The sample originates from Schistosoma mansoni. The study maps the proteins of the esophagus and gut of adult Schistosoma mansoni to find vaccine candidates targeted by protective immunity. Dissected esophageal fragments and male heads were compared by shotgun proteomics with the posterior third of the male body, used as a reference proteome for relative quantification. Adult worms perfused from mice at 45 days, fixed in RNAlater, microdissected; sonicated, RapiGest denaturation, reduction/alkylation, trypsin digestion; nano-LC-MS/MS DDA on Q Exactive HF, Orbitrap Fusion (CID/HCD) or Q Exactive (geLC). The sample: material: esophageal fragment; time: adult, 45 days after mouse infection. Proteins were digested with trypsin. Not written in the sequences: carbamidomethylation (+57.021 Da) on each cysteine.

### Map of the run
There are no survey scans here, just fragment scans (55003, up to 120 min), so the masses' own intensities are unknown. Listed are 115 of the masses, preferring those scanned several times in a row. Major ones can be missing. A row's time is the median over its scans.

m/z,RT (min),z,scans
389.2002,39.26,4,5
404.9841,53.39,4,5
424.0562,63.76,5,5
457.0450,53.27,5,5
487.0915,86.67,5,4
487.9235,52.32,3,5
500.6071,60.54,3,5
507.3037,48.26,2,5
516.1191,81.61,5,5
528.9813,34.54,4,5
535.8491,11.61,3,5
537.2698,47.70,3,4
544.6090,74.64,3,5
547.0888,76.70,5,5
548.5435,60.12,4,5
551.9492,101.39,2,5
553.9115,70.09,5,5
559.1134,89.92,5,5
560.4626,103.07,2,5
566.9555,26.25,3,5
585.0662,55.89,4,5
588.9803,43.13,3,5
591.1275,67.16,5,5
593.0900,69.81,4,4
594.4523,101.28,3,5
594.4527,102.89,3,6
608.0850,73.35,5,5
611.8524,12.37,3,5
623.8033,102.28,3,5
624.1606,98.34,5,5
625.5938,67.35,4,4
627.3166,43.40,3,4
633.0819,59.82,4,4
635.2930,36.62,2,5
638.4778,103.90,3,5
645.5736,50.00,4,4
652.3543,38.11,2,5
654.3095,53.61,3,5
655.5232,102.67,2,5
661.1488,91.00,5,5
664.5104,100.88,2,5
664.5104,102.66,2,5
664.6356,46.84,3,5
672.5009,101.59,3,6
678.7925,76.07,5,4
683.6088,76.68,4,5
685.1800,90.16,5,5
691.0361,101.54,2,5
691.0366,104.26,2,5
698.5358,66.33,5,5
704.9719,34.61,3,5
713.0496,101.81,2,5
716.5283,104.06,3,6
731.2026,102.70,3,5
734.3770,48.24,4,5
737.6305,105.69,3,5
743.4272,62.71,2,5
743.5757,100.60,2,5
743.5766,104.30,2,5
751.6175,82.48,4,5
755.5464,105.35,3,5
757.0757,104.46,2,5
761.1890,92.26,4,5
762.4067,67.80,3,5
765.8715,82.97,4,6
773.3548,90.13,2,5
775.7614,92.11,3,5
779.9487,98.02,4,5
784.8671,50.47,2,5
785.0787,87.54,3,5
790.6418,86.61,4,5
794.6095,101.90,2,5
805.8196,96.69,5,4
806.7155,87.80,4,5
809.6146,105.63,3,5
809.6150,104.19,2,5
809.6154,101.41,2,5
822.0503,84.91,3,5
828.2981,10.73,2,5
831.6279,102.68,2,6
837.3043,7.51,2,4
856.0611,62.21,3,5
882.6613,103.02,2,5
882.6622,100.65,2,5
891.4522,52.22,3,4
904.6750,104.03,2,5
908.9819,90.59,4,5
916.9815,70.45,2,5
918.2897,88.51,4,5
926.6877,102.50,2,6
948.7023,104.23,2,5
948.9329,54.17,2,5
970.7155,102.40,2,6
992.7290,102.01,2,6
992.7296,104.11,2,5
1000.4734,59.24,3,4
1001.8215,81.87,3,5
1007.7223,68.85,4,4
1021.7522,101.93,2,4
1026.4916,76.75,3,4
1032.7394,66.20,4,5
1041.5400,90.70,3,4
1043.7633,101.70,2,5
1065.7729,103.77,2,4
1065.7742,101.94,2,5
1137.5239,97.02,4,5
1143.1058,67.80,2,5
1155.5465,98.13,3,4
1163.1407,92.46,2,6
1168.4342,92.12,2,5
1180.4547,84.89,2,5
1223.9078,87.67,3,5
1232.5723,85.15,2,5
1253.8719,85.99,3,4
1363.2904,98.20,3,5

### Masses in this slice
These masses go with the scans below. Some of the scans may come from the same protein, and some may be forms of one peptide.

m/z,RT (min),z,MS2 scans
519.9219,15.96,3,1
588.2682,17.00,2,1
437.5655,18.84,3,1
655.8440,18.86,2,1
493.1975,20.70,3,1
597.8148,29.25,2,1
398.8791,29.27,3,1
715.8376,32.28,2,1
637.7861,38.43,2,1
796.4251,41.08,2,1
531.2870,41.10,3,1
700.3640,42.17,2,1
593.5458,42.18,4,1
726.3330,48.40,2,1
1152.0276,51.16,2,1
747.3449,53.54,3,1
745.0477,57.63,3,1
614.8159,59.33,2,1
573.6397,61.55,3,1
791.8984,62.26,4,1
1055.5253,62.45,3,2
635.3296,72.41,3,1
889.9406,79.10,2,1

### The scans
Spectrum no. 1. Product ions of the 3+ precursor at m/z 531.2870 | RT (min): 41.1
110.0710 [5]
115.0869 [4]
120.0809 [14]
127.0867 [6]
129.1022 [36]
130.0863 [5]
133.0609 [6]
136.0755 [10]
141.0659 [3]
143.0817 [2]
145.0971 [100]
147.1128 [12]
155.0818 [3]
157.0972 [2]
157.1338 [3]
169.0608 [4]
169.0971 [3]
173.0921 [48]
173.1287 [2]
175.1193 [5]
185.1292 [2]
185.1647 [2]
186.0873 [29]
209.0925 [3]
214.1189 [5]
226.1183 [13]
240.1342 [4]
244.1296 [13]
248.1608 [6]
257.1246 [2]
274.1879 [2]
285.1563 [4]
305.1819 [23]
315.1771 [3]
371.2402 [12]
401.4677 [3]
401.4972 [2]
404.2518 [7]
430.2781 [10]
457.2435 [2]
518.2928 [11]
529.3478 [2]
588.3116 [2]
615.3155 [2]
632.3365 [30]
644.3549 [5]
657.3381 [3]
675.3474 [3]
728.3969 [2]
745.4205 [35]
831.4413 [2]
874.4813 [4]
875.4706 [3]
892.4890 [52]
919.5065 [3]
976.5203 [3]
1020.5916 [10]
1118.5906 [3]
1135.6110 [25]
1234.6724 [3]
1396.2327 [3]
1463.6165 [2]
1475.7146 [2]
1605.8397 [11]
Labelled peaks: y1 = 147.1128, y2 = 248.1608, y3 = 305.1819, y4 = 404.2518, y5 = 518.2928, y6 = 632.3365, y7 = 745.4205, y8 = 892.4890, y9 = 1020.5916, y10 = 1135.6110, y11 = 1234.6724, b2 = 173.0921, b3 = 244.1296, b5 = 457.2435, y1-H2O = 129.1022, y1-NH3 = 130.0863, y6-NH3 = 615.3155, y7-NH3 = 728.3969, y8-H2O = 874.4813, y8-NH3 = 875.4706, y10-NH3 = 1118.5906, b2-H2O = 155.0818, b3-H2O = 226.1183, a2 = 145.0971, int AA-CO = 115.0869, int AA = 143.0817, int VG = 157.0972, int AN = 186.0873, int NV = 214.1189, int AAN = 257.1246, int ANV = 285.1563, F immonium = 120.0809
Best candidate: TAANVDKFLNNVGTK
Chance of being right: 99%
Alternatives: -
Protein: Thimet oligopeptidase (M03 family) (G4LW91)

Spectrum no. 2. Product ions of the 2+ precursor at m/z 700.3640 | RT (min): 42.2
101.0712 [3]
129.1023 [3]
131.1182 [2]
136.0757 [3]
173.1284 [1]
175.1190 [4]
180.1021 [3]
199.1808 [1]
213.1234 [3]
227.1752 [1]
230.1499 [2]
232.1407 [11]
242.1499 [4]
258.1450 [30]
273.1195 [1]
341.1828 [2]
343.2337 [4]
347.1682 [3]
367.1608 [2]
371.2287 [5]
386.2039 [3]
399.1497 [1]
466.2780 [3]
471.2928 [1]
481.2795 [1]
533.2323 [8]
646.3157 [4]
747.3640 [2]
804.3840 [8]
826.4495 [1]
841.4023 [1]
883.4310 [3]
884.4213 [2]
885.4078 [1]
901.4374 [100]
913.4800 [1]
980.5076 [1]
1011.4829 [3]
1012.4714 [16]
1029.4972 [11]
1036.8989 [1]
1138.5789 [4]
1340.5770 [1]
Labelled peaks: y1 = 175.1190, y2 = 232.1407, y3 = 347.1682, y5 = 533.2323, y6 = 646.3157, y7 = 747.3640, y8 = 804.3840, y9 = 901.4374, y10 = 1029.4972, b3 = 258.1450, b4 = 371.2287, y9-H2O = 883.4310, y10-H2O = 1011.4829, y10-NH3 = 1012.4714, b5-H2O = 481.2795, a3 = 230.1499, a4 = 343.2337, int LI-CO = 199.1808, int LI = 227.1752, int IQ = 242.1499, Q immonium = 101.0712
Best candidate: SGLIQPGTIGEDGR
Chance of being right: 99%
Alternatives: -
Protein: Synembryn, putative (C4Q4S4)

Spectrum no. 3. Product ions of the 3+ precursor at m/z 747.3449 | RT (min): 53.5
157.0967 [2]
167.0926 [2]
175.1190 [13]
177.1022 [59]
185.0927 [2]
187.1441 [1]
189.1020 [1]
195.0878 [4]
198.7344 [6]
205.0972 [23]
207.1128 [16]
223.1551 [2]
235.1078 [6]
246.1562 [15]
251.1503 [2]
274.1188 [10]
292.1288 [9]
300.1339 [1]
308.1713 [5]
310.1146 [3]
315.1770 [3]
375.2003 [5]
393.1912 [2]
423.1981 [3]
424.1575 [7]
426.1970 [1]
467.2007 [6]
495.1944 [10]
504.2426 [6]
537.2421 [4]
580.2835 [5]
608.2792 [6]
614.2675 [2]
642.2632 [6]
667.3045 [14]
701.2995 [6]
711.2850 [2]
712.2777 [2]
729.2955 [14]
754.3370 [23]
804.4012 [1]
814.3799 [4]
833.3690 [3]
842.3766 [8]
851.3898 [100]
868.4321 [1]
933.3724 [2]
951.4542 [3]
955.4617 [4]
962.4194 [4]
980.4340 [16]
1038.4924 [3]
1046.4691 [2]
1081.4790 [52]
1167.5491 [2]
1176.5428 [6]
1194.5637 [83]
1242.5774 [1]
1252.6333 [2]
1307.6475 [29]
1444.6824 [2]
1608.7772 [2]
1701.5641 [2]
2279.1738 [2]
Labelled peaks: y1 = 175.1190, y2 = 246.1562, y3 = 375.2003, y4 = 504.2426, y5 = 667.3045, y6 = 754.3370, y7 = 851.3898, y7++ = 426.1970, y8 = 980.4340, y9 = 1081.4790, y10 = 1194.5637, y11 = 1307.6475, b2 = 205.0972, b3 = 292.1288, b9++ = 467.2007, b10 = 1046.4691, b11++ = 580.2835, y8-H2O = 962.4194, y10-H2O = 1176.5428, b3-H2O = 274.1188, a2 = 177.1022, int PS-CO = 157.0967, int GH-CO = 167.0926, int PS = 185.0927, int GH = 195.0878, int FS-CO = 207.1128, int HI-CO = 223.1551, int FS = 235.1078, int HI = 251.1503, int GHI = 308.1713, int DGH = 310.1146, int DGHI = 423.1981, int NDGH = 424.1575
Best candidate: GFSFANDGHILTEPSYEEAR
Chance of being right: 99%
Alternatives: -
Protein: Choline/ethanolamine kinase (A0A5K4F018)

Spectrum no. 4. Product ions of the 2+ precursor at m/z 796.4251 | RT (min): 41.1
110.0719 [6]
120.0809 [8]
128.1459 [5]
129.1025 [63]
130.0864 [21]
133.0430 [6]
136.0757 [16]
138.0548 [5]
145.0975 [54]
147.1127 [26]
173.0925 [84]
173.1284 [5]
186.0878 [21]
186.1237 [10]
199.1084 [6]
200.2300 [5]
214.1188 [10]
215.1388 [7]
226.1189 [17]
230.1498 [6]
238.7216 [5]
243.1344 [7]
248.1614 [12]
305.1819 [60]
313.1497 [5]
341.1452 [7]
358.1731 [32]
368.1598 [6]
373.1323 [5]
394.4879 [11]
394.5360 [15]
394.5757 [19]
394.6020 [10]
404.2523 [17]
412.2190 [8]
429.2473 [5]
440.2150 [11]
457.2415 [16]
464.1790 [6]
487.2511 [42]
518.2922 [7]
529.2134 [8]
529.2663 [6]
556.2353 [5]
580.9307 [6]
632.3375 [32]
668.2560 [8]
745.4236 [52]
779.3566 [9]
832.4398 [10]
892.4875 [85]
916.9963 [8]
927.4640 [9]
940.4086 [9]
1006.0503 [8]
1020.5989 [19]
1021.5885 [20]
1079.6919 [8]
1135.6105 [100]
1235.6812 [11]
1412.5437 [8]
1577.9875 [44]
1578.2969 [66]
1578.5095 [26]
The same neutral mass as scan 1, in a different charge state and at about the same time. Recurring here: that scan's y3, y4, y5, y6, y7, y8, y9 and y10.
Labelled peaks: y1 = 147.1127, y2 = 248.1614, y3 = 305.1819, y4 = 404.2523, y5 = 518.2922, y6 = 632.3375, y7 = 745.4236, y8 = 892.4875, y9 = 1020.5989, y10 = 1135.6105, b2 = 173.0925, b4 = 358.1731, b5 = 457.2415, y1-H2O = 129.1025, y1-NH3 = 130.0864, y2-H2O = 230.1498, b3-H2O = 226.1189, b4-NH3 = 341.1452, b5-NH3 = 440.2150, b10-NH3++ = 529.2663, a2 = 145.0975, a5 = 429.2473, int AN = 186.0878, int NV-CO = 186.1237, int NV = 214.1188, F immonium = 120.0809
Best candidate: TAANVDKFLNNVGTK
Chance of being right: 99%
Alternatives: -
Protein: Thimet oligopeptidase (M03 family) (G4LW91)

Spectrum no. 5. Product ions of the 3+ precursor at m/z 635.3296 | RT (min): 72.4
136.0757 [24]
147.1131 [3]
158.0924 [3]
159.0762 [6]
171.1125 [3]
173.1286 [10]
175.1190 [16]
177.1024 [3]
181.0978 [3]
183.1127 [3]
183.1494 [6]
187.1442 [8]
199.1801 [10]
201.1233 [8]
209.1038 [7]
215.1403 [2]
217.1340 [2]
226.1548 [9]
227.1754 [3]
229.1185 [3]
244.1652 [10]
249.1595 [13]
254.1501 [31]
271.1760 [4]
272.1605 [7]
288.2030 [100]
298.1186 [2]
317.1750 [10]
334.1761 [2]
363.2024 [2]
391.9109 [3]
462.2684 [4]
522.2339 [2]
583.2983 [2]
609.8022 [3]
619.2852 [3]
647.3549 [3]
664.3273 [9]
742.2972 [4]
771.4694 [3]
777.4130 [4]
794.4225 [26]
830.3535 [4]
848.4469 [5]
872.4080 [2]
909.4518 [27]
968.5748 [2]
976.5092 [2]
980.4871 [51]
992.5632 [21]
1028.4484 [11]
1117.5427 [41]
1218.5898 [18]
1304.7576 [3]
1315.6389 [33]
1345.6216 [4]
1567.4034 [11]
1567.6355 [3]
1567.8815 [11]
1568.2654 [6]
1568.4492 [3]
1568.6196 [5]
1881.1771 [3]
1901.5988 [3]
Labelled peaks: y1 = 175.1190, y2 = 288.2030, y5 = 647.3549, y6 = 794.4225, y7 = 909.4518, y8 = 980.4871, y9 = 1117.5427, y10 = 1218.5898, y10++ = 609.8022, y11 = 1315.6389, b2 = 159.0762, b3 = 272.1605, y1-NH3 = 158.0924, y2-NH3 = 271.1760, b3-H2O = 254.1501, a3 = 244.1652, int LG = 171.1125, int SI-CO = 173.1286, int SI-H2O = 183.1127, int IL-CO = 199.1801, int SI = 201.1233, int HA = 209.1038, int IL = 227.1754, int LD = 229.1185, int PTHAD = 522.2339
Best candidate: ASILGFPTHADFMLDLR
Chance of being right: 99%
Alternatives: -
Protein: Thimet oligopeptidase (M03 family) (G4LW91)

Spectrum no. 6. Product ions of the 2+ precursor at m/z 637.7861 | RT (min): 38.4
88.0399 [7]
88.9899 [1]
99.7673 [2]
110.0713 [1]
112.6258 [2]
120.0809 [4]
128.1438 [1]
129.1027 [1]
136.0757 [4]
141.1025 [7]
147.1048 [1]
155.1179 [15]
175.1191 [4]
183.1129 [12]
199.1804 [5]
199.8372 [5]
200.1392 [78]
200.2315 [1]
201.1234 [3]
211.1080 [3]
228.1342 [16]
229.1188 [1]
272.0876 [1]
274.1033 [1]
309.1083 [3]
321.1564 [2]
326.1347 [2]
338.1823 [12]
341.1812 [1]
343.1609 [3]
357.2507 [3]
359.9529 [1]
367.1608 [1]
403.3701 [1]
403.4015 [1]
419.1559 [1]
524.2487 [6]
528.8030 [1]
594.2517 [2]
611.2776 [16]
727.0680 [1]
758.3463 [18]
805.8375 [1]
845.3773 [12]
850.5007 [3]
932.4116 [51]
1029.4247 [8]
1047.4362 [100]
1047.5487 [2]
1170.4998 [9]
Labelled peaks: y1 = 175.1191, y2 = 338.1823, y4 = 524.2487, y5 = 611.2776, y6 = 758.3463, y7 = 845.3773, y8 = 932.4116, y9 = 1047.4362, b2 = 228.1342, b3 = 343.1609, y2-NH3 = 321.1564, y5-NH3 = 594.2517, y9-H2O = 1029.4247, b2-NH3 = 211.1080, b3-NH3 = 326.1347, a2 = 200.1392, int ID-CO = 201.1234, int ID = 229.1188, int SGE = 274.1033, D immonium = 88.0399, F immonium = 120.0809, Y immonium = 136.0757
Best candidate: NIDSSFSGEYR
Chance of being right: 99%
Alternatives: -
Protein: Thimet oligopeptidase (M03 family) (G4LW91)

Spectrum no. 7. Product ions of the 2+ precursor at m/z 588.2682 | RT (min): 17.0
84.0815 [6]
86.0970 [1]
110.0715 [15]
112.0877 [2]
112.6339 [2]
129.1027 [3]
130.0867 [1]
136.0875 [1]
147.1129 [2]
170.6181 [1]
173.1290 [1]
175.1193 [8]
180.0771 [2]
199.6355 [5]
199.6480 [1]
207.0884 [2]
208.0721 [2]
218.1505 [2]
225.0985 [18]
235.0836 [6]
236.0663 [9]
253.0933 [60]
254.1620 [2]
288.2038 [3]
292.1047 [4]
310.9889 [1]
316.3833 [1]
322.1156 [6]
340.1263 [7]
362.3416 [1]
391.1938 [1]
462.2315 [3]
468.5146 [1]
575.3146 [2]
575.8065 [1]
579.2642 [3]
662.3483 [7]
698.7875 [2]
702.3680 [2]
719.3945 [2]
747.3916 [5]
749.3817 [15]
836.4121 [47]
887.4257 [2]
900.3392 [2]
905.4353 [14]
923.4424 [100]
Labelled peaks: y1 = 175.1193, y3 = 391.1938, y4 = 462.2315, y5 = 575.3146, y6 = 662.3483, y7 = 749.3817, y8 = 836.4121, y9 = 923.4424, b2 = 253.0933, b3 = 340.1263, y9-H2O = 905.4353, b2-H2O = 235.0836, b3-H2O = 322.1156, a2 = 225.0985, p-H2O++ = 579.2642, L/I immonium = 86.0970, H immonium = 110.0715, R-NH3 immonium = 112.0877
Best candidate: DHSSSSLASER
Chance of being right: 99%
Alternatives: -
Protein: Thimet oligopeptidase (M03 family) (G4LW91)

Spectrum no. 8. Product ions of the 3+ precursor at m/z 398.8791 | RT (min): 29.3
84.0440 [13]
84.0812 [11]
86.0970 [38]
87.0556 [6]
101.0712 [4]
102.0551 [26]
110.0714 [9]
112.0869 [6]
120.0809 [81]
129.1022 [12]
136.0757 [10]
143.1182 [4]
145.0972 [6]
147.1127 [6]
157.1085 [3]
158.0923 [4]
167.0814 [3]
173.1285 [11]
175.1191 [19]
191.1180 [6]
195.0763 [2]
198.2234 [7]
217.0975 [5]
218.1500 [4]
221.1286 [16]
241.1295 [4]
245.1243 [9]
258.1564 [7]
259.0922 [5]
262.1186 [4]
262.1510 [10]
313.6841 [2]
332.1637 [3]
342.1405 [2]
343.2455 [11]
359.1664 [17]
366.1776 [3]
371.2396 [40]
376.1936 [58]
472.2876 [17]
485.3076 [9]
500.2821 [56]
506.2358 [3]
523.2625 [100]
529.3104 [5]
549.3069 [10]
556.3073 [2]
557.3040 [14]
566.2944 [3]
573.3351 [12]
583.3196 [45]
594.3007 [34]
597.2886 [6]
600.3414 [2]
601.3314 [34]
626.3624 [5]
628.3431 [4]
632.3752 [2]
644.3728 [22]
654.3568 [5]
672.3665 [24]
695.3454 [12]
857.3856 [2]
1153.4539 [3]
Labelled peaks: y1 = 175.1191, y2 = 262.1510, y3 = 376.1936, y4 = 523.2625, y5 = 594.3007, y6 = 695.3454, b2 = 258.1564, b3 = 371.2396, b4 = 500.2821, b5 = 601.3314, b6 = 672.3665, y1-H2O = 157.1085, y1-NH3 = 158.0923, y2-NH3 = 245.1243, y3-NH3 = 359.1664, y4-NH3 = 506.2358, b2-NH3 = 241.1295, b5-H2O = 583.3196, b6-H2O = 654.3568, a3 = 343.2455, a4 = 472.2876, a5 = 573.3351, a6 = 644.3728, int FN = 262.1186, E-H2O immonium = 84.0440, L/I immonium = 86.0970, N immonium = 87.0556, E immonium = 102.0551, R-NH3 immonium = 112.0869, F immonium = 120.0809
Best candidate: RTLETAFNSR
Chance of being right: 99%
Alternatives: -
Protein: Thimet oligopeptidase (M03 family) (G4LW91)

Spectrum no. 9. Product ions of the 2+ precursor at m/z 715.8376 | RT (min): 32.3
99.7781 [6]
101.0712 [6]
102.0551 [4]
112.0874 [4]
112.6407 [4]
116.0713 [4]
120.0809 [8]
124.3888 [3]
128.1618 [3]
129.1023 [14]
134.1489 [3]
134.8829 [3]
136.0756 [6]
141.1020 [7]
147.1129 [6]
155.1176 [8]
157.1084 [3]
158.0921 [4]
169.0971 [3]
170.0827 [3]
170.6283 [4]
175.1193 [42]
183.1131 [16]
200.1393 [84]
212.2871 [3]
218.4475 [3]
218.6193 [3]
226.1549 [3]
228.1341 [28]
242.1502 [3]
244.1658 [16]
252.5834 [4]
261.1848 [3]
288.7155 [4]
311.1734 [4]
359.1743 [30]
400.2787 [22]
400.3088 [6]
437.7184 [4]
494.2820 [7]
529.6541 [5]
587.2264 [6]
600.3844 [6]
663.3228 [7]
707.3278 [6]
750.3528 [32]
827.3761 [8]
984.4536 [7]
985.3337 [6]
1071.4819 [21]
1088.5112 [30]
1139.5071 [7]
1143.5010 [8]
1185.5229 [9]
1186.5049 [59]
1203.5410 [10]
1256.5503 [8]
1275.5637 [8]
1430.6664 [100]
Relative to scan 6, this peptide measures about 156.10 Da heavier. The peaks in common include scan 6's b2 and y1. Shifted by that mass: that scan's y2 to 494.2820 (y3 here), y8 to 1088.5112 (y9 here), y9 to 1203.5410 (y10 here).
Labelled peaks: y1 = 175.1193, y3 = 494.2820, y9 = 1088.5112, y10 = 1203.5410, b2 = 228.1341, b11 = 1256.5503, y1-H2O = 157.1084, y1-NH3 = 158.0921, y5-NH3 = 663.3228, y6-NH3 = 750.3528, y8-NH3 = 984.4536, y9-NH3 = 1071.4819, y10-H2O = 1185.5229, y10-NH3 = 1186.5049, a2 = 200.1393, p-NH3++ = 707.3278, p = 1430.6664, E immonium = 102.0551, R-NH3 immonium = 112.0874, F immonium = 120.0809, Y immonium = 136.0756
Best candidate: NIDSSFSGEYRR
Chance of being right: 90%
Alternatives: -
Protein: Thimet oligopeptidase (M03 family) (G4LW91)

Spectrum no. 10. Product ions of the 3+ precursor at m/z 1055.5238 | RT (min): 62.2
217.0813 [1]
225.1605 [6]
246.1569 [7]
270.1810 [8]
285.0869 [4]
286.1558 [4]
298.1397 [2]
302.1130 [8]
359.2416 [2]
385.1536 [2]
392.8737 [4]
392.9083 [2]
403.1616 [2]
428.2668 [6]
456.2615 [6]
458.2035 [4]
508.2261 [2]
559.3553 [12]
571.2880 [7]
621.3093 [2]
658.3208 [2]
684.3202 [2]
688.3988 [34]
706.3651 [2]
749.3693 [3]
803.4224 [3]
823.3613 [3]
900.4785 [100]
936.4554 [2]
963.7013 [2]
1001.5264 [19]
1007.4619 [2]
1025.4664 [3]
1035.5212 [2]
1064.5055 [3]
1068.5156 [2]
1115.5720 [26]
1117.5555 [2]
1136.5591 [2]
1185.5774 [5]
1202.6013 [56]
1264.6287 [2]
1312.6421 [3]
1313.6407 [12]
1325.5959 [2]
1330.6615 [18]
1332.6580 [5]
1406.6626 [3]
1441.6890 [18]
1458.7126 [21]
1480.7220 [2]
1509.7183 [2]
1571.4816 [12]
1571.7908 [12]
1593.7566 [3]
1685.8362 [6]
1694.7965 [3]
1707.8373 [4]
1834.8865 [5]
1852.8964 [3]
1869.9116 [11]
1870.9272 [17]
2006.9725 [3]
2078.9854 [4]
Labelled peaks: y2 = 246.1569, y3 = 359.2416, y5 = 559.3553, y6 = 688.3988, y7 = 803.4224, y8 = 900.4785, y9 = 1001.5264, y10 = 1115.5720, y11 = 1202.6013, y12 = 1330.6615, y13 = 1458.7126, y14 = 1571.7908, y15 = 1685.8362, y17 = 1870.9272, b3 = 270.1810, b4 = 456.2615, b5 = 571.2880, b15 = 1593.7566, b17 = 1834.8865, y11-NH3 = 1185.5774, y12-H2O = 1312.6421, y12-NH3 = 1313.6407, y13-NH3 = 1441.6890, y17-H2O = 1852.8964, a4 = 428.2668, int DT = 217.0813, int VW = 286.1558, int WD = 302.1130, int WDT-H2O = 385.1536, int WDT = 403.1616, int GVWD = 458.2035
Best candidate: IGVWDTVDTVAHGQNIQQSNTPDESLIAR
Chance of being right: 99%
Alternatives: -
Protein: Protein kinase (A0A3Q0KIA3)

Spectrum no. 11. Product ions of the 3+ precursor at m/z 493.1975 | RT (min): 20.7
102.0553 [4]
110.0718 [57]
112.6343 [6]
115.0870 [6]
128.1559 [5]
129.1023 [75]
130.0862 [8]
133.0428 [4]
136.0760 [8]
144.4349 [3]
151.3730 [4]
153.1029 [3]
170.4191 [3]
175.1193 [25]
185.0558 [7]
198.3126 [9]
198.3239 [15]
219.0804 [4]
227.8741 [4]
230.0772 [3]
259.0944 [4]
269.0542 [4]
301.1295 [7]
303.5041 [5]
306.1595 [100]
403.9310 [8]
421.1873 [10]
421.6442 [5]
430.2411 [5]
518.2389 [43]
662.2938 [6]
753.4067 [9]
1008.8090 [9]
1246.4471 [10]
Labelled peaks: y1 = 175.1193, y2 = 306.1595, y3 = 421.1873, y4 = 518.2389, y6 = 662.2938, b2 = 230.0772, int YH = 301.1295, H immonium = 110.0718, Y immonium = 136.0760
Best candidate: DNYHNGDGSPDMR
Chance of being right: 99%
Alternatives: -
Protein: Y-box binding protein (Q27277)

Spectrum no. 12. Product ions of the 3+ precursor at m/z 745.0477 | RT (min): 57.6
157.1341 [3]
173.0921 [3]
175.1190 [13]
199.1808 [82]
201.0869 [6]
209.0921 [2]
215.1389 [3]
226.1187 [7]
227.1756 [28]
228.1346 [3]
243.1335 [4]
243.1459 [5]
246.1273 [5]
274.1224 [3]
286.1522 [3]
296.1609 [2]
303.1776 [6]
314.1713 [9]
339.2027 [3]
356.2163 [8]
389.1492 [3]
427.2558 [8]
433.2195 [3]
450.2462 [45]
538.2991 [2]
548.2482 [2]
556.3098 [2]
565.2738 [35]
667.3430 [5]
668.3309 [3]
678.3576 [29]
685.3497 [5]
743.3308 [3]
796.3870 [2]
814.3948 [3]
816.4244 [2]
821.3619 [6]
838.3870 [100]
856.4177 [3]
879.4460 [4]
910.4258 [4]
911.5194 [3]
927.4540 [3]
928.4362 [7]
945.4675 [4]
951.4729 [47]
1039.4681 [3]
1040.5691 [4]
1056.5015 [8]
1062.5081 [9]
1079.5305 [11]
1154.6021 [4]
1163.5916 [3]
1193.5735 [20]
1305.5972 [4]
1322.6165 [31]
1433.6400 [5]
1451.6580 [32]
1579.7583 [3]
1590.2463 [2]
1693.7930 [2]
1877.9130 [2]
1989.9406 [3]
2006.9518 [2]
Labelled peaks: y1 = 175.1190, y2 = 303.1776, y3 = 450.2462, y4 = 565.2738, y5 = 678.3576, y6 = 838.3870, y7 = 951.4729, y8 = 1079.5305, y9 = 1193.5735, y10 = 1322.6165, y11 = 1451.6580, y12 = 1579.7583, y13 = 1693.7930, y15 = 1877.9130, y16 = 2006.9518, b2 = 227.1756, b3 = 356.2163, b4 = 427.2558, b8 = 911.5194, b9 = 1040.5691, b10 = 1154.6021, y2-NH3 = 286.1522, y3-NH3 = 433.2195, y4-NH3 = 548.2482, y6-NH3 = 821.3619, y8-NH3 = 1062.5081, y10-NH3 = 1305.5972, y11-H2O = 1433.6400, y16-NH3 = 1989.9406, a2 = 199.1808, int EA-CO = 173.0921, int EA = 201.0869, int IE-CO = 215.1389, int LN = 228.1346, int IE = 243.1335, int NK = 243.1459, int LC-CO = 246.1273, int LC = 274.1224, int IEA-H2O = 296.1609, int IEA = 314.1713, int CID = 389.1492
Best candidate: LIEALNKEENQLCIDFQR
Chance of being right: 99%
Alternatives: -
Protein: Thimet oligopeptidase (M03 family) (G4LW91)

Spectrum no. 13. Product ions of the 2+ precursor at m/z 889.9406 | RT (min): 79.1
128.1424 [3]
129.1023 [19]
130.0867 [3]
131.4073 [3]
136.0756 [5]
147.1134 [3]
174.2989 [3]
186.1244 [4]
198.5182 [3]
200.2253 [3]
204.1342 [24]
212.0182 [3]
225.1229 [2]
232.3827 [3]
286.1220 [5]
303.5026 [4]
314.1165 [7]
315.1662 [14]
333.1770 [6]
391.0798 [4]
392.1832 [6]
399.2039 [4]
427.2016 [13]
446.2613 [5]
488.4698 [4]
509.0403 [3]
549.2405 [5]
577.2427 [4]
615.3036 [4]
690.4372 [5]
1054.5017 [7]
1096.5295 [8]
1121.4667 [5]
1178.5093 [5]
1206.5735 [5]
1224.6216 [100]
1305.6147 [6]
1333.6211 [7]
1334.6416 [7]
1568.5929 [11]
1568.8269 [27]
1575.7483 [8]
Labelled peaks: none made
Best candidate: unidentified

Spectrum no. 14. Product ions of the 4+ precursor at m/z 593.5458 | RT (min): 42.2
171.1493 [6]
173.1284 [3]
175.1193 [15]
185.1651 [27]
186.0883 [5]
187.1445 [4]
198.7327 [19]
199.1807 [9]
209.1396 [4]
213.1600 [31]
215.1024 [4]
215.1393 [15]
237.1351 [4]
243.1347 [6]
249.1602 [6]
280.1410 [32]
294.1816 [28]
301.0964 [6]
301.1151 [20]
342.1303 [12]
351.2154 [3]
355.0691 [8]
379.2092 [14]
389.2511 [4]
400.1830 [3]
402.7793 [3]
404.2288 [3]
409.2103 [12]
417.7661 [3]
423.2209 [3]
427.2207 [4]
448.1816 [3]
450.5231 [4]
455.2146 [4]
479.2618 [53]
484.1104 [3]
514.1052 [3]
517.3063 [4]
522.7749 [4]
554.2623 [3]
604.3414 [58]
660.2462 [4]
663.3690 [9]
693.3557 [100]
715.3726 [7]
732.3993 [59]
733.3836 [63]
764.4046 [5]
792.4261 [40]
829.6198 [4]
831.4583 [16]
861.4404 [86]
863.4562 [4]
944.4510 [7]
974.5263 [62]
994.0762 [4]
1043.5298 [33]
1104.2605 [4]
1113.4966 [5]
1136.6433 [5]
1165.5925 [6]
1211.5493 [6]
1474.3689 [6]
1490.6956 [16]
Labelled peaks: y2 = 294.1816, y4 = 479.2618, y6 = 693.3557, y7 = 792.4261, y8 = 863.4562, b3 = 280.1410, b4 = 379.2092, b6 = 663.3690, b8 = 831.4583, b10 = 1043.5298, y3-H2O = 404.2288, b14-H2O = 1490.6956, a4 = 351.2154, int DGQ = 301.1151, int VDGQ = 400.1830, int DGQF = 448.1816
Best candidate: AAHVQRPAPDFCGTAVVDGQFK
Chance of being right: 90%
Alternatives: -
Protein: Thioredoxin peroxidase (G4LXH7)

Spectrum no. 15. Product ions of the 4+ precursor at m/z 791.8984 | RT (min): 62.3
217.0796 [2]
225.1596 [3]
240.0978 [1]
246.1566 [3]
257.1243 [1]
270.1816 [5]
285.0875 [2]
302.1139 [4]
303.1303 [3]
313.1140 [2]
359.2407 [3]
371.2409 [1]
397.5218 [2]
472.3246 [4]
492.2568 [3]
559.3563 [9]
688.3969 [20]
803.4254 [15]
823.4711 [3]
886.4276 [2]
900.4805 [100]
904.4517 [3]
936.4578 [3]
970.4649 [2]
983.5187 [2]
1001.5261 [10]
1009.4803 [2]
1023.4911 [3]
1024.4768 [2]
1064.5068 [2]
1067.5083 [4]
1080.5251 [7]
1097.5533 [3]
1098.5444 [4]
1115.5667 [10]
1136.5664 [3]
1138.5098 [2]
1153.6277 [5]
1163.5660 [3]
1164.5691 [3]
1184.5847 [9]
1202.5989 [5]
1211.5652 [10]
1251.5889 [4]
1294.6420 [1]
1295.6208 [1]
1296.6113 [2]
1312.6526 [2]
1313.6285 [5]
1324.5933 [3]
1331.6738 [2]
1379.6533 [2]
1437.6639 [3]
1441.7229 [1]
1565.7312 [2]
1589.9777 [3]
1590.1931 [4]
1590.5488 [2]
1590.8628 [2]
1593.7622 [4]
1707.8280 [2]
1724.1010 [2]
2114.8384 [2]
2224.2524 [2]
Same neutral mass as scan 10, at another charge and at about the same time. Recurring here: that scan's y3, y5, y6, y7, y8, y9, y10 and y11.
Labelled peaks: y2 = 246.1566, y3 = 359.2407, y4 = 472.3246, y5 = 559.3563, y6 = 688.3969, y7 = 803.4254, y8 = 900.4805, y9 = 1001.5261, y10 = 1115.5667, y11 = 1202.5989, b3 = 270.1816, b8 = 886.4276, b12 = 1294.6420, b15 = 1593.7622, y9-H2O = 983.5187, y9-H2O++ = 492.2568, y10-H2O = 1097.5533, y10-NH3 = 1098.5444, y11-H2O = 1184.5847, y12-H2O = 1312.6526, y12-NH3 = 1313.6285, int DT = 217.0796, int QQ = 257.1243, int WD = 302.1139, int SNT = 303.1303
Best candidate: IGVWDTVDTVAHGQNIQQSNTPDESLIAR
Chance of being right: 99%
Alternatives: -
Protein: Protein kinase (A0A3Q0KIA3)

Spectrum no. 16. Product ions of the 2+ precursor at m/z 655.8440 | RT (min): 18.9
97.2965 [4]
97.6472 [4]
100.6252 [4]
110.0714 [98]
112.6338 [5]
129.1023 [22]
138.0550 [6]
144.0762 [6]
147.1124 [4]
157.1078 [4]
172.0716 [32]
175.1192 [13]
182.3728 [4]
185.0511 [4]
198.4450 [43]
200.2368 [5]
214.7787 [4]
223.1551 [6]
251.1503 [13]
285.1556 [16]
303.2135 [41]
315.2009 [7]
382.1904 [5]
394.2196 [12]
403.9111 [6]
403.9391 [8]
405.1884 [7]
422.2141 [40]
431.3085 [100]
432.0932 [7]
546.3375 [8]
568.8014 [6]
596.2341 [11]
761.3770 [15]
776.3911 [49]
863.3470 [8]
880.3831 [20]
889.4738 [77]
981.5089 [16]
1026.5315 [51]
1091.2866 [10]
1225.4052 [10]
Labelled peaks: y1 = 147.1124, y2 = 303.2135, y3 = 431.3085, y4 = 546.3375, y6 = 776.3911, y7 = 889.4738, y8 = 1026.5315, b2 = 172.0716, b3 = 285.1556, b4 = 422.2141, b8 = 880.3831, y1-H2O = 129.1023, b4-NH3 = 405.1884, b8-NH3 = 863.3470, a2 = 144.0762, a4 = 394.2196, int LH-CO = 223.1551, int LH = 251.1503, H immonium = 110.0714
Best candidate: NGLHLDDDKRK
Chance of being right: 99%
Alternatives: -
Protein: Thimet oligopeptidase (M03 family) (G4LW91)

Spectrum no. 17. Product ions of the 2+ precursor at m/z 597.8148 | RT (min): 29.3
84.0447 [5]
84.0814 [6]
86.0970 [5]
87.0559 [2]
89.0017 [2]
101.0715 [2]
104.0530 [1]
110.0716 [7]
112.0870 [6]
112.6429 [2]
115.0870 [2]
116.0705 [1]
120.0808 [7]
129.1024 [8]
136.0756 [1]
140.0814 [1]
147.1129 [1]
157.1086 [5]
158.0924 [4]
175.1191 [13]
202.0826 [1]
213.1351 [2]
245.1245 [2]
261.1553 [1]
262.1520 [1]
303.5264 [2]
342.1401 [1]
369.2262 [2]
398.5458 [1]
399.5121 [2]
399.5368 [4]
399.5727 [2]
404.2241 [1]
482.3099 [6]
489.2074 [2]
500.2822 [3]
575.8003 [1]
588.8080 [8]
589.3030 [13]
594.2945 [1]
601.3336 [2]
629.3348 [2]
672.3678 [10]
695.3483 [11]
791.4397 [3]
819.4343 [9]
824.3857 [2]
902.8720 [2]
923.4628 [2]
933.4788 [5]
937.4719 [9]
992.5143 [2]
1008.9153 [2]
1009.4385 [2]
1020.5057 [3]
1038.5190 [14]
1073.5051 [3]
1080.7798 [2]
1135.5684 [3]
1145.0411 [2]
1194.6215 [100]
The same neutral mass as scan 8, at another charge and at about the same time. The peaks in common include that scan's b4, b5, b6, y1, y2, y5 and y6.
Labelled peaks: y1 = 175.1191, y2 = 262.1520, y5 = 594.2945, y6 = 695.3483, y7 = 824.3857, y8 = 937.4719, y9 = 1038.5190, b4 = 500.2822, b5 = 601.3336, b6 = 672.3678, b7 = 819.4343, b8 = 933.4788, b9 = 1020.5057, y1-H2O = 157.1086, y1-NH3 = 158.0924, y2-NH3 = 245.1245, a7 = 791.4397, a9 = 992.5143, p-H2O++ = 588.8080, p-NH3++ = 589.3030, p = 1194.6215, E-H2O immonium = 84.0447, L/I immonium = 86.0970, N immonium = 87.0559, R-NH3 immonium = 112.0870, F immonium = 120.0808
Best candidate: RTLETAFNSR
Chance of being right: 99%
Alternatives: -
Protein: Thimet oligopeptidase (M03 family) (G4LW91)

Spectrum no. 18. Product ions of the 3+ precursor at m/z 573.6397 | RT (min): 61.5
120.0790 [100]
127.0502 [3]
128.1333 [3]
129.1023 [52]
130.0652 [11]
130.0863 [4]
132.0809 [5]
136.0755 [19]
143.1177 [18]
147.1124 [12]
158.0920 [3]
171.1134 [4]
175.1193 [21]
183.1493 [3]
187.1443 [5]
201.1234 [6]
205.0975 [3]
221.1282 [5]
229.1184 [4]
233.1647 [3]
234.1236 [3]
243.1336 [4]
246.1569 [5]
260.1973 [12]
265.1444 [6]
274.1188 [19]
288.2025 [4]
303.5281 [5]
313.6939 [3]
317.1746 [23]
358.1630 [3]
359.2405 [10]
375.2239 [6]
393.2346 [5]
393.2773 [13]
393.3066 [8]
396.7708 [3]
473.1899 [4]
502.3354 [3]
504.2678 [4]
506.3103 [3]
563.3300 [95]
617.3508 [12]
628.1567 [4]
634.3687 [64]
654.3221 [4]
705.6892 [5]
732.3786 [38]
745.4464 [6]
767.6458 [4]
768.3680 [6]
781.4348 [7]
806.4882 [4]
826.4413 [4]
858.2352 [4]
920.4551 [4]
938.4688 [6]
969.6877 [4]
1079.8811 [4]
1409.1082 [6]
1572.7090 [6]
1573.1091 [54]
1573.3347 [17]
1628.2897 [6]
Labelled peaks: y1 = 175.1193, y2 = 246.1569, y3 = 359.2405, y4 = 506.3103, y6 = 634.3687, y7 = 781.4348, b2 = 171.1134, b9 = 938.4688, y1-NH3 = 158.0920, a2 = 143.1177, int GF = 205.0975, F immonium = 120.0790, Y immonium = 136.0755
Best candidate: AVKYTGFGNFAGFLAR
Chance of being right: 99%
Alternatives: -
Protein: Synembryn, putative (C4Q4S4)

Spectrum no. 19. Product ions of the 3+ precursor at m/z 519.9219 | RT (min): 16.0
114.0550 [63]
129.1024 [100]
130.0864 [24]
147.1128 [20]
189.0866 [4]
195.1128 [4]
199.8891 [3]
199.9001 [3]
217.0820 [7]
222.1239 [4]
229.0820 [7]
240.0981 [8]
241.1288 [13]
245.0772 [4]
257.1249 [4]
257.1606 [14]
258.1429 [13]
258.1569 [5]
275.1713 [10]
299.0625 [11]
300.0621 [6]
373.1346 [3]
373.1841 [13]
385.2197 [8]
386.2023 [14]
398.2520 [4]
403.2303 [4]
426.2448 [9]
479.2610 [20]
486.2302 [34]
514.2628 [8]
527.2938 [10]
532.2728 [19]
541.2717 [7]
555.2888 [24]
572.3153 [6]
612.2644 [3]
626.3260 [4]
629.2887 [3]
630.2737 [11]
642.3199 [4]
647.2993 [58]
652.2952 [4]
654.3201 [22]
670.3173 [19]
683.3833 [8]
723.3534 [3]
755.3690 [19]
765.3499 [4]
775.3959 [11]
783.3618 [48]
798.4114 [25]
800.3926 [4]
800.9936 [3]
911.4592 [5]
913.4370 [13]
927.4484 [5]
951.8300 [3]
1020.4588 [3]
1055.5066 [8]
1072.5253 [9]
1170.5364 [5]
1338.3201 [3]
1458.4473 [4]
Labelled peaks: y1 = 147.1128, y2 = 275.1713, y3 = 403.2303, y4 = 532.2728, y5 = 647.2993, y6 = 775.3959, y9 = 1072.5253, b1 = 114.0550, b2 = 229.0820, b4 = 486.2302, b6 = 654.3201, b7 = 783.3618, b8 = 911.4592, y1-H2O = 129.1024, y1-NH3 = 130.0864, y2-H2O = 257.1606, y2-NH3 = 258.1429, y3-H2O = 385.2197, y3-NH3 = 386.2023, y4-H2O = 514.2628, y5-H2O = 629.2887, y5-NH3 = 630.2737, y9-NH3 = 1055.5066, b7-H2O = 765.3499, a6 = 626.3260, a7 = 755.3690, int DT-CO = 189.0866, int DT = 217.0820, int DE = 245.0772, int QQ = 257.1249, int TR = 258.1569, int DEQ = 373.1346, int DTR = 373.1841, int TRPA = 426.2448
Best candidate: (ac)-ADTRPAEKDEQQK
Chance of being right: 99%
Alternatives: -
Protein: Y-box binding protein (Q27277)

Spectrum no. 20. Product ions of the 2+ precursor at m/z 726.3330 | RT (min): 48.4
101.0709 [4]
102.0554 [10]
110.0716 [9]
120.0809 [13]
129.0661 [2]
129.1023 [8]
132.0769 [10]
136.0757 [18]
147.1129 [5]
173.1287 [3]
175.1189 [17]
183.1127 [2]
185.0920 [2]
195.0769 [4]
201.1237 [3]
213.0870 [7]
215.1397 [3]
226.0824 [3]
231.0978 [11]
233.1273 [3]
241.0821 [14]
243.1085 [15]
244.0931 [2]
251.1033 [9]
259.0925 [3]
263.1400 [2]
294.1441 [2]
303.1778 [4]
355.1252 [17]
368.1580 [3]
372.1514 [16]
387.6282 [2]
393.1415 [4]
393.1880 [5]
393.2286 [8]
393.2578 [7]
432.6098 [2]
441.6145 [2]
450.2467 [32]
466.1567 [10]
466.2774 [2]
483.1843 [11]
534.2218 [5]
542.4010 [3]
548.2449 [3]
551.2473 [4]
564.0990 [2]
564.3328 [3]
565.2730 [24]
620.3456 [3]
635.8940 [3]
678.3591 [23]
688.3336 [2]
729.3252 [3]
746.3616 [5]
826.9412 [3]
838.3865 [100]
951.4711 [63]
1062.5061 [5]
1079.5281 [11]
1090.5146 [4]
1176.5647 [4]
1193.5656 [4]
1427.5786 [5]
Compared with scan 12, the neutral mass is about 781.47 Da lighter. Shared peaks include that scan's y2, y3, y4, y5, y6, y7, y8 and y9. Shifted by that mass: that scan's b9 to 259.0925 (b2 here).
Labelled peaks: y1 = 175.1189, y2 = 303.1778, y3 = 450.2467, y4 = 565.2730, y5 = 678.3591, y6 = 838.3865, y7 = 951.4711, y8 = 1079.5281, y9 = 1193.5656, b2 = 259.0925, y4-NH3 = 548.2449, y8-NH3 = 1062.5061, b2-H2O = 241.0821, b3-H2O = 355.1252, b4-H2O = 483.1843, a1 = 102.0554, a2 = 231.0978, int EN-H2O = 226.0824, int NQ = 243.1085, int EN = 244.0931, int ENQ = 372.1514, Q immonium = 101.0709, F immonium = 120.0809
Best candidate: EENQLCIDFQR
Chance of being right: 99%
Alternatives: -
Protein: Thimet oligopeptidase (M03 family) (G4LW91)

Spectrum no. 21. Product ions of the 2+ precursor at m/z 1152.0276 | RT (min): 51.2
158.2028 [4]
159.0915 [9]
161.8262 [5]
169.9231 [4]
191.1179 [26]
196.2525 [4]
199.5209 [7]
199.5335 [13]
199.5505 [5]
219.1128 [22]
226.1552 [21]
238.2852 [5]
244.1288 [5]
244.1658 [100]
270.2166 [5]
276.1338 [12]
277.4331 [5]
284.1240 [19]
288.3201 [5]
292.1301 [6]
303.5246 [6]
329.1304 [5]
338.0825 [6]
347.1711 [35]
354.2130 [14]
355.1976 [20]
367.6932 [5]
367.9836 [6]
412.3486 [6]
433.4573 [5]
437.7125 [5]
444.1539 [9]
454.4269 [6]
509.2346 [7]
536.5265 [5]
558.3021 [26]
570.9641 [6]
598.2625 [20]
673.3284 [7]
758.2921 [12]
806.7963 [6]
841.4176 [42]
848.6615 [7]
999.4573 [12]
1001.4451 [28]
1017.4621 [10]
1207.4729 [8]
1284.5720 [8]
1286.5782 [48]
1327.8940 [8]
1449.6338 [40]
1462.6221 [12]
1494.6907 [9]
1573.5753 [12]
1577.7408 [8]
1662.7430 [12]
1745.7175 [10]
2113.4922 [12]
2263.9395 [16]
Labelled peaks: y2 = 244.1658, y4 = 558.3021, y5 = 673.3284, y7 = 841.4176, y8 = 1001.4451, y11 = 1286.5782, y12 = 1449.6338, y13 = 1577.7408, b2 = 219.1128, b3 = 347.1711, b8 = 1017.4621, b12 = 1462.6221, b15 = 1745.7175, y2-H2O = 226.1552, y3-H2O = 354.2130, y3-NH3 = 355.1976, b8-H2O = 999.4573, b11-H2O = 1284.5720, a2 = 191.1179, int DK = 244.1288, int FQ = 276.1338, int PAD = 284.1240, int QY = 292.1301, int CPAD = 444.1539, int PADWQ = 598.2625, W immonium = 159.0915
Best candidate: AFQYTDKYGEVCPADWQPK
Chance of being right: 99%
Alternatives: -
Protein: Thioredoxin peroxidase (G4LXH7)

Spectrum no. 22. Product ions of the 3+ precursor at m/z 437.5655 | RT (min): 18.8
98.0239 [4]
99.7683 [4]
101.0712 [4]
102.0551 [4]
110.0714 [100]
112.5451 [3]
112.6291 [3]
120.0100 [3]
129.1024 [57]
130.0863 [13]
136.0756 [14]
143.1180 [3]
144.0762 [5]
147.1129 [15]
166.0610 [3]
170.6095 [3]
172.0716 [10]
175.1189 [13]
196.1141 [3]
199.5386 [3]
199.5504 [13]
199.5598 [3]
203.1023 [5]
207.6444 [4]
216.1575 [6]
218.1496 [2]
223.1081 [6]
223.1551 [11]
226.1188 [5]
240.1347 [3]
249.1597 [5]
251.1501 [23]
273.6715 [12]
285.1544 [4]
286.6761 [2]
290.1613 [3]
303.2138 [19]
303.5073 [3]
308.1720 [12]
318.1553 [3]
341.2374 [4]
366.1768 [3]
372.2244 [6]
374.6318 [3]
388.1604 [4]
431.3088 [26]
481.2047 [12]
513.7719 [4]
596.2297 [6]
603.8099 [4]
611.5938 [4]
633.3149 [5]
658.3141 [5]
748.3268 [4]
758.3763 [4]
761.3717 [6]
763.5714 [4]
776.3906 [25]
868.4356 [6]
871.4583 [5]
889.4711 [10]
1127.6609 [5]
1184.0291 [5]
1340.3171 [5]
The same neutral mass as scan 16, at another charge and at about the same time. Recurring here: scan 16's b2, b3, y1, y2, y3, y6 and y7.
Labelled peaks: y1 = 147.1129, y2 = 303.2138, y3 = 431.3088, y3++ = 216.1575, y4++ = 273.6715, y6 = 776.3906, y7 = 889.4711, y8++ = 513.7719, b2 = 172.0716, b3 = 285.1544, y1-H2O = 129.1024, y1-NH3 = 130.0863, y3-NH3++ = 207.6444, y6-H2O = 758.3763, y7-H2O = 871.4583, b7-NH3 = 748.3268, a2 = 144.0762, int LH-CO = 223.1551, int LH = 251.1501, int GLH = 308.1720, int HLD = 366.1768, int HLDD = 481.2047, H immonium = 110.0714
Best candidate: NGLHLDDDKRK
Chance of being right: 99%
Alternatives: -
Protein: Thimet oligopeptidase (M03 family) (G4LW91)

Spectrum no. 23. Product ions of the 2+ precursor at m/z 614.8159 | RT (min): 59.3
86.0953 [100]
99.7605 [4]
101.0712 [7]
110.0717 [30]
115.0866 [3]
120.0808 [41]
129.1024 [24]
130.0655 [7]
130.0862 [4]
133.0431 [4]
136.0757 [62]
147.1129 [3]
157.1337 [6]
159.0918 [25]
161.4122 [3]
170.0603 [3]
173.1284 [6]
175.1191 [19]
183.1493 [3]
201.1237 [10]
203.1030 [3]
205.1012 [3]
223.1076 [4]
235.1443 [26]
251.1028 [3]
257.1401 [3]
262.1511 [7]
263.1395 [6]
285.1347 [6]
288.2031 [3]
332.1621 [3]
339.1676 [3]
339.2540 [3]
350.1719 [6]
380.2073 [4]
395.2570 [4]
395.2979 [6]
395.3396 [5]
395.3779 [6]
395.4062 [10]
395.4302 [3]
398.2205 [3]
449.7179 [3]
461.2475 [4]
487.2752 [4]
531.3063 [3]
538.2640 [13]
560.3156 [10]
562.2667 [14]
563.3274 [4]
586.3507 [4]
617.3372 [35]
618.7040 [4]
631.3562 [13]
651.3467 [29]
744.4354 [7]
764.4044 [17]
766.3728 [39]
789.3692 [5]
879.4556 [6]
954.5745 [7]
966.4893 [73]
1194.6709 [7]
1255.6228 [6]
Labelled peaks: y1 = 175.1191, y2 = 262.1511, y4 = 538.2640, y5 = 651.3467, y6 = 766.3728, y7 = 879.4556, y8 = 966.4893, b2 = 263.1395, b3 = 350.1719, b3-H2O = 332.1621, a2 = 235.1443, int SI-CO = 173.1284, int SI = 201.1237, int YS-CO = 223.1076, int YS = 251.1028, L/I immonium = 86.0953, F immonium = 120.0808, Y immonium = 136.0757
Best candidate: VYSIDIFESR
Chance of being right: 99%
Alternatives: -
Protein: a variant or close relative of Thimet oligopeptidase (M03 family) (G4LW91)

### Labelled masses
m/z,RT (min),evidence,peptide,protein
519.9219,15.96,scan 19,(ac)-ADTRPAEKDEQQK,Y-box binding protein (Q27277)
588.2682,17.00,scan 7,DHSSSSLASER,Thimet oligopeptidase (M03 family) (G4LW91)
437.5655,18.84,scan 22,NGLHLDDDKRK,Thimet oligopeptidase (M03 family) (G4LW91)
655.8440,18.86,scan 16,NGLHLDDDKRK,Thimet oligopeptidase (M03 family) (G4LW91)
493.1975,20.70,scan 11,DNYHNGDGSPDMR,Y-box binding protein (Q27277)
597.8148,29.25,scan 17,RTLETAFNSR,Thimet oligopeptidase (M03 family) (G4LW91)
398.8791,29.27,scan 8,RTLETAFNSR,Thimet oligopeptidase (M03 family) (G4LW91)
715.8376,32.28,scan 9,NIDSSFSGEYRR,Thimet oligopeptidase (M03 family) (G4LW91)
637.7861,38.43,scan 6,NIDSSFSGEYR,Thimet oligopeptidase (M03 family) (G4LW91)
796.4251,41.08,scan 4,TAANVDKFLNNVGTK,Thimet oligopeptidase (M03 family) (G4LW91)
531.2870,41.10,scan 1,TAANVDKFLNNVGTK,Thimet oligopeptidase (M03 family) (G4LW91)
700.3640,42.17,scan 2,SGLIQPGTIGEDGR,"Synembryn, putative (C4Q4S4)"
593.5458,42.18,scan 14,AAHVQRPAPDFCGTAVVDGQFK,Thioredoxin peroxidase (G4LXH7)
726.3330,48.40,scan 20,EENQLCIDFQR,Thimet oligopeptidase (M03 family) (G4LW91)
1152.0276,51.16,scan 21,AFQYTDKYGEVCPADWQPK,Thioredoxin peroxidase (G4LXH7)
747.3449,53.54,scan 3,GFSFANDGHILTEPSYEEAR,Choline/ethanolamine kinase (A0A5K4F018)
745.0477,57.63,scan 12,LIEALNKEENQLCIDFQR,Thimet oligopeptidase (M03 family) (G4LW91)
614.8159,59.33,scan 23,VYSIDIFESR,a variant or close relative of Thimet oligopeptidase (M03 family) (G4LW91)
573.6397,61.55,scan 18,AVKYTGFGNFAGFLAR,"Synembryn, putative (C4Q4S4)"
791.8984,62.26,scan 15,IGVWDTVDTVAHGQNIQQSNTPDESLIAR,Protein kinase (A0A3Q0KIA3)
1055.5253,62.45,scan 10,IGVWDTVDTVAHGQNIQQSNTPDESLIAR,Protein kinase (A0A3Q0KIA3)
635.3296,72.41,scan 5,ASILGFPTHADFMLDLR,Thimet oligopeptidase (M03 family) (G4LW91)
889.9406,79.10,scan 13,unknown,-

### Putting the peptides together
- Scans 1, 4, 5, 6, 7, 8, 9, 12, 16, 17, 20, 22 and 23: 10 peptides of Thimet oligopeptidase (M03 family) (G4LW91) or of its close relatives.
- Scans 2 and 18: 2 peptides of Synembryn, putative (C4Q4S4). These scans cover residues 393-408 and 490-503 of its 528 residues.
- Scans 11 and 19: 2 peptides of Y-box binding protein (Q27277). These scans cover residues 2-14 and 203-215 of its 217 residues.
- Scans 14 and 21: 2 peptides of Thioredoxin peroxidase (G4LXH7). These scans cover residues 26-47 and 182-200 of its 219 residues.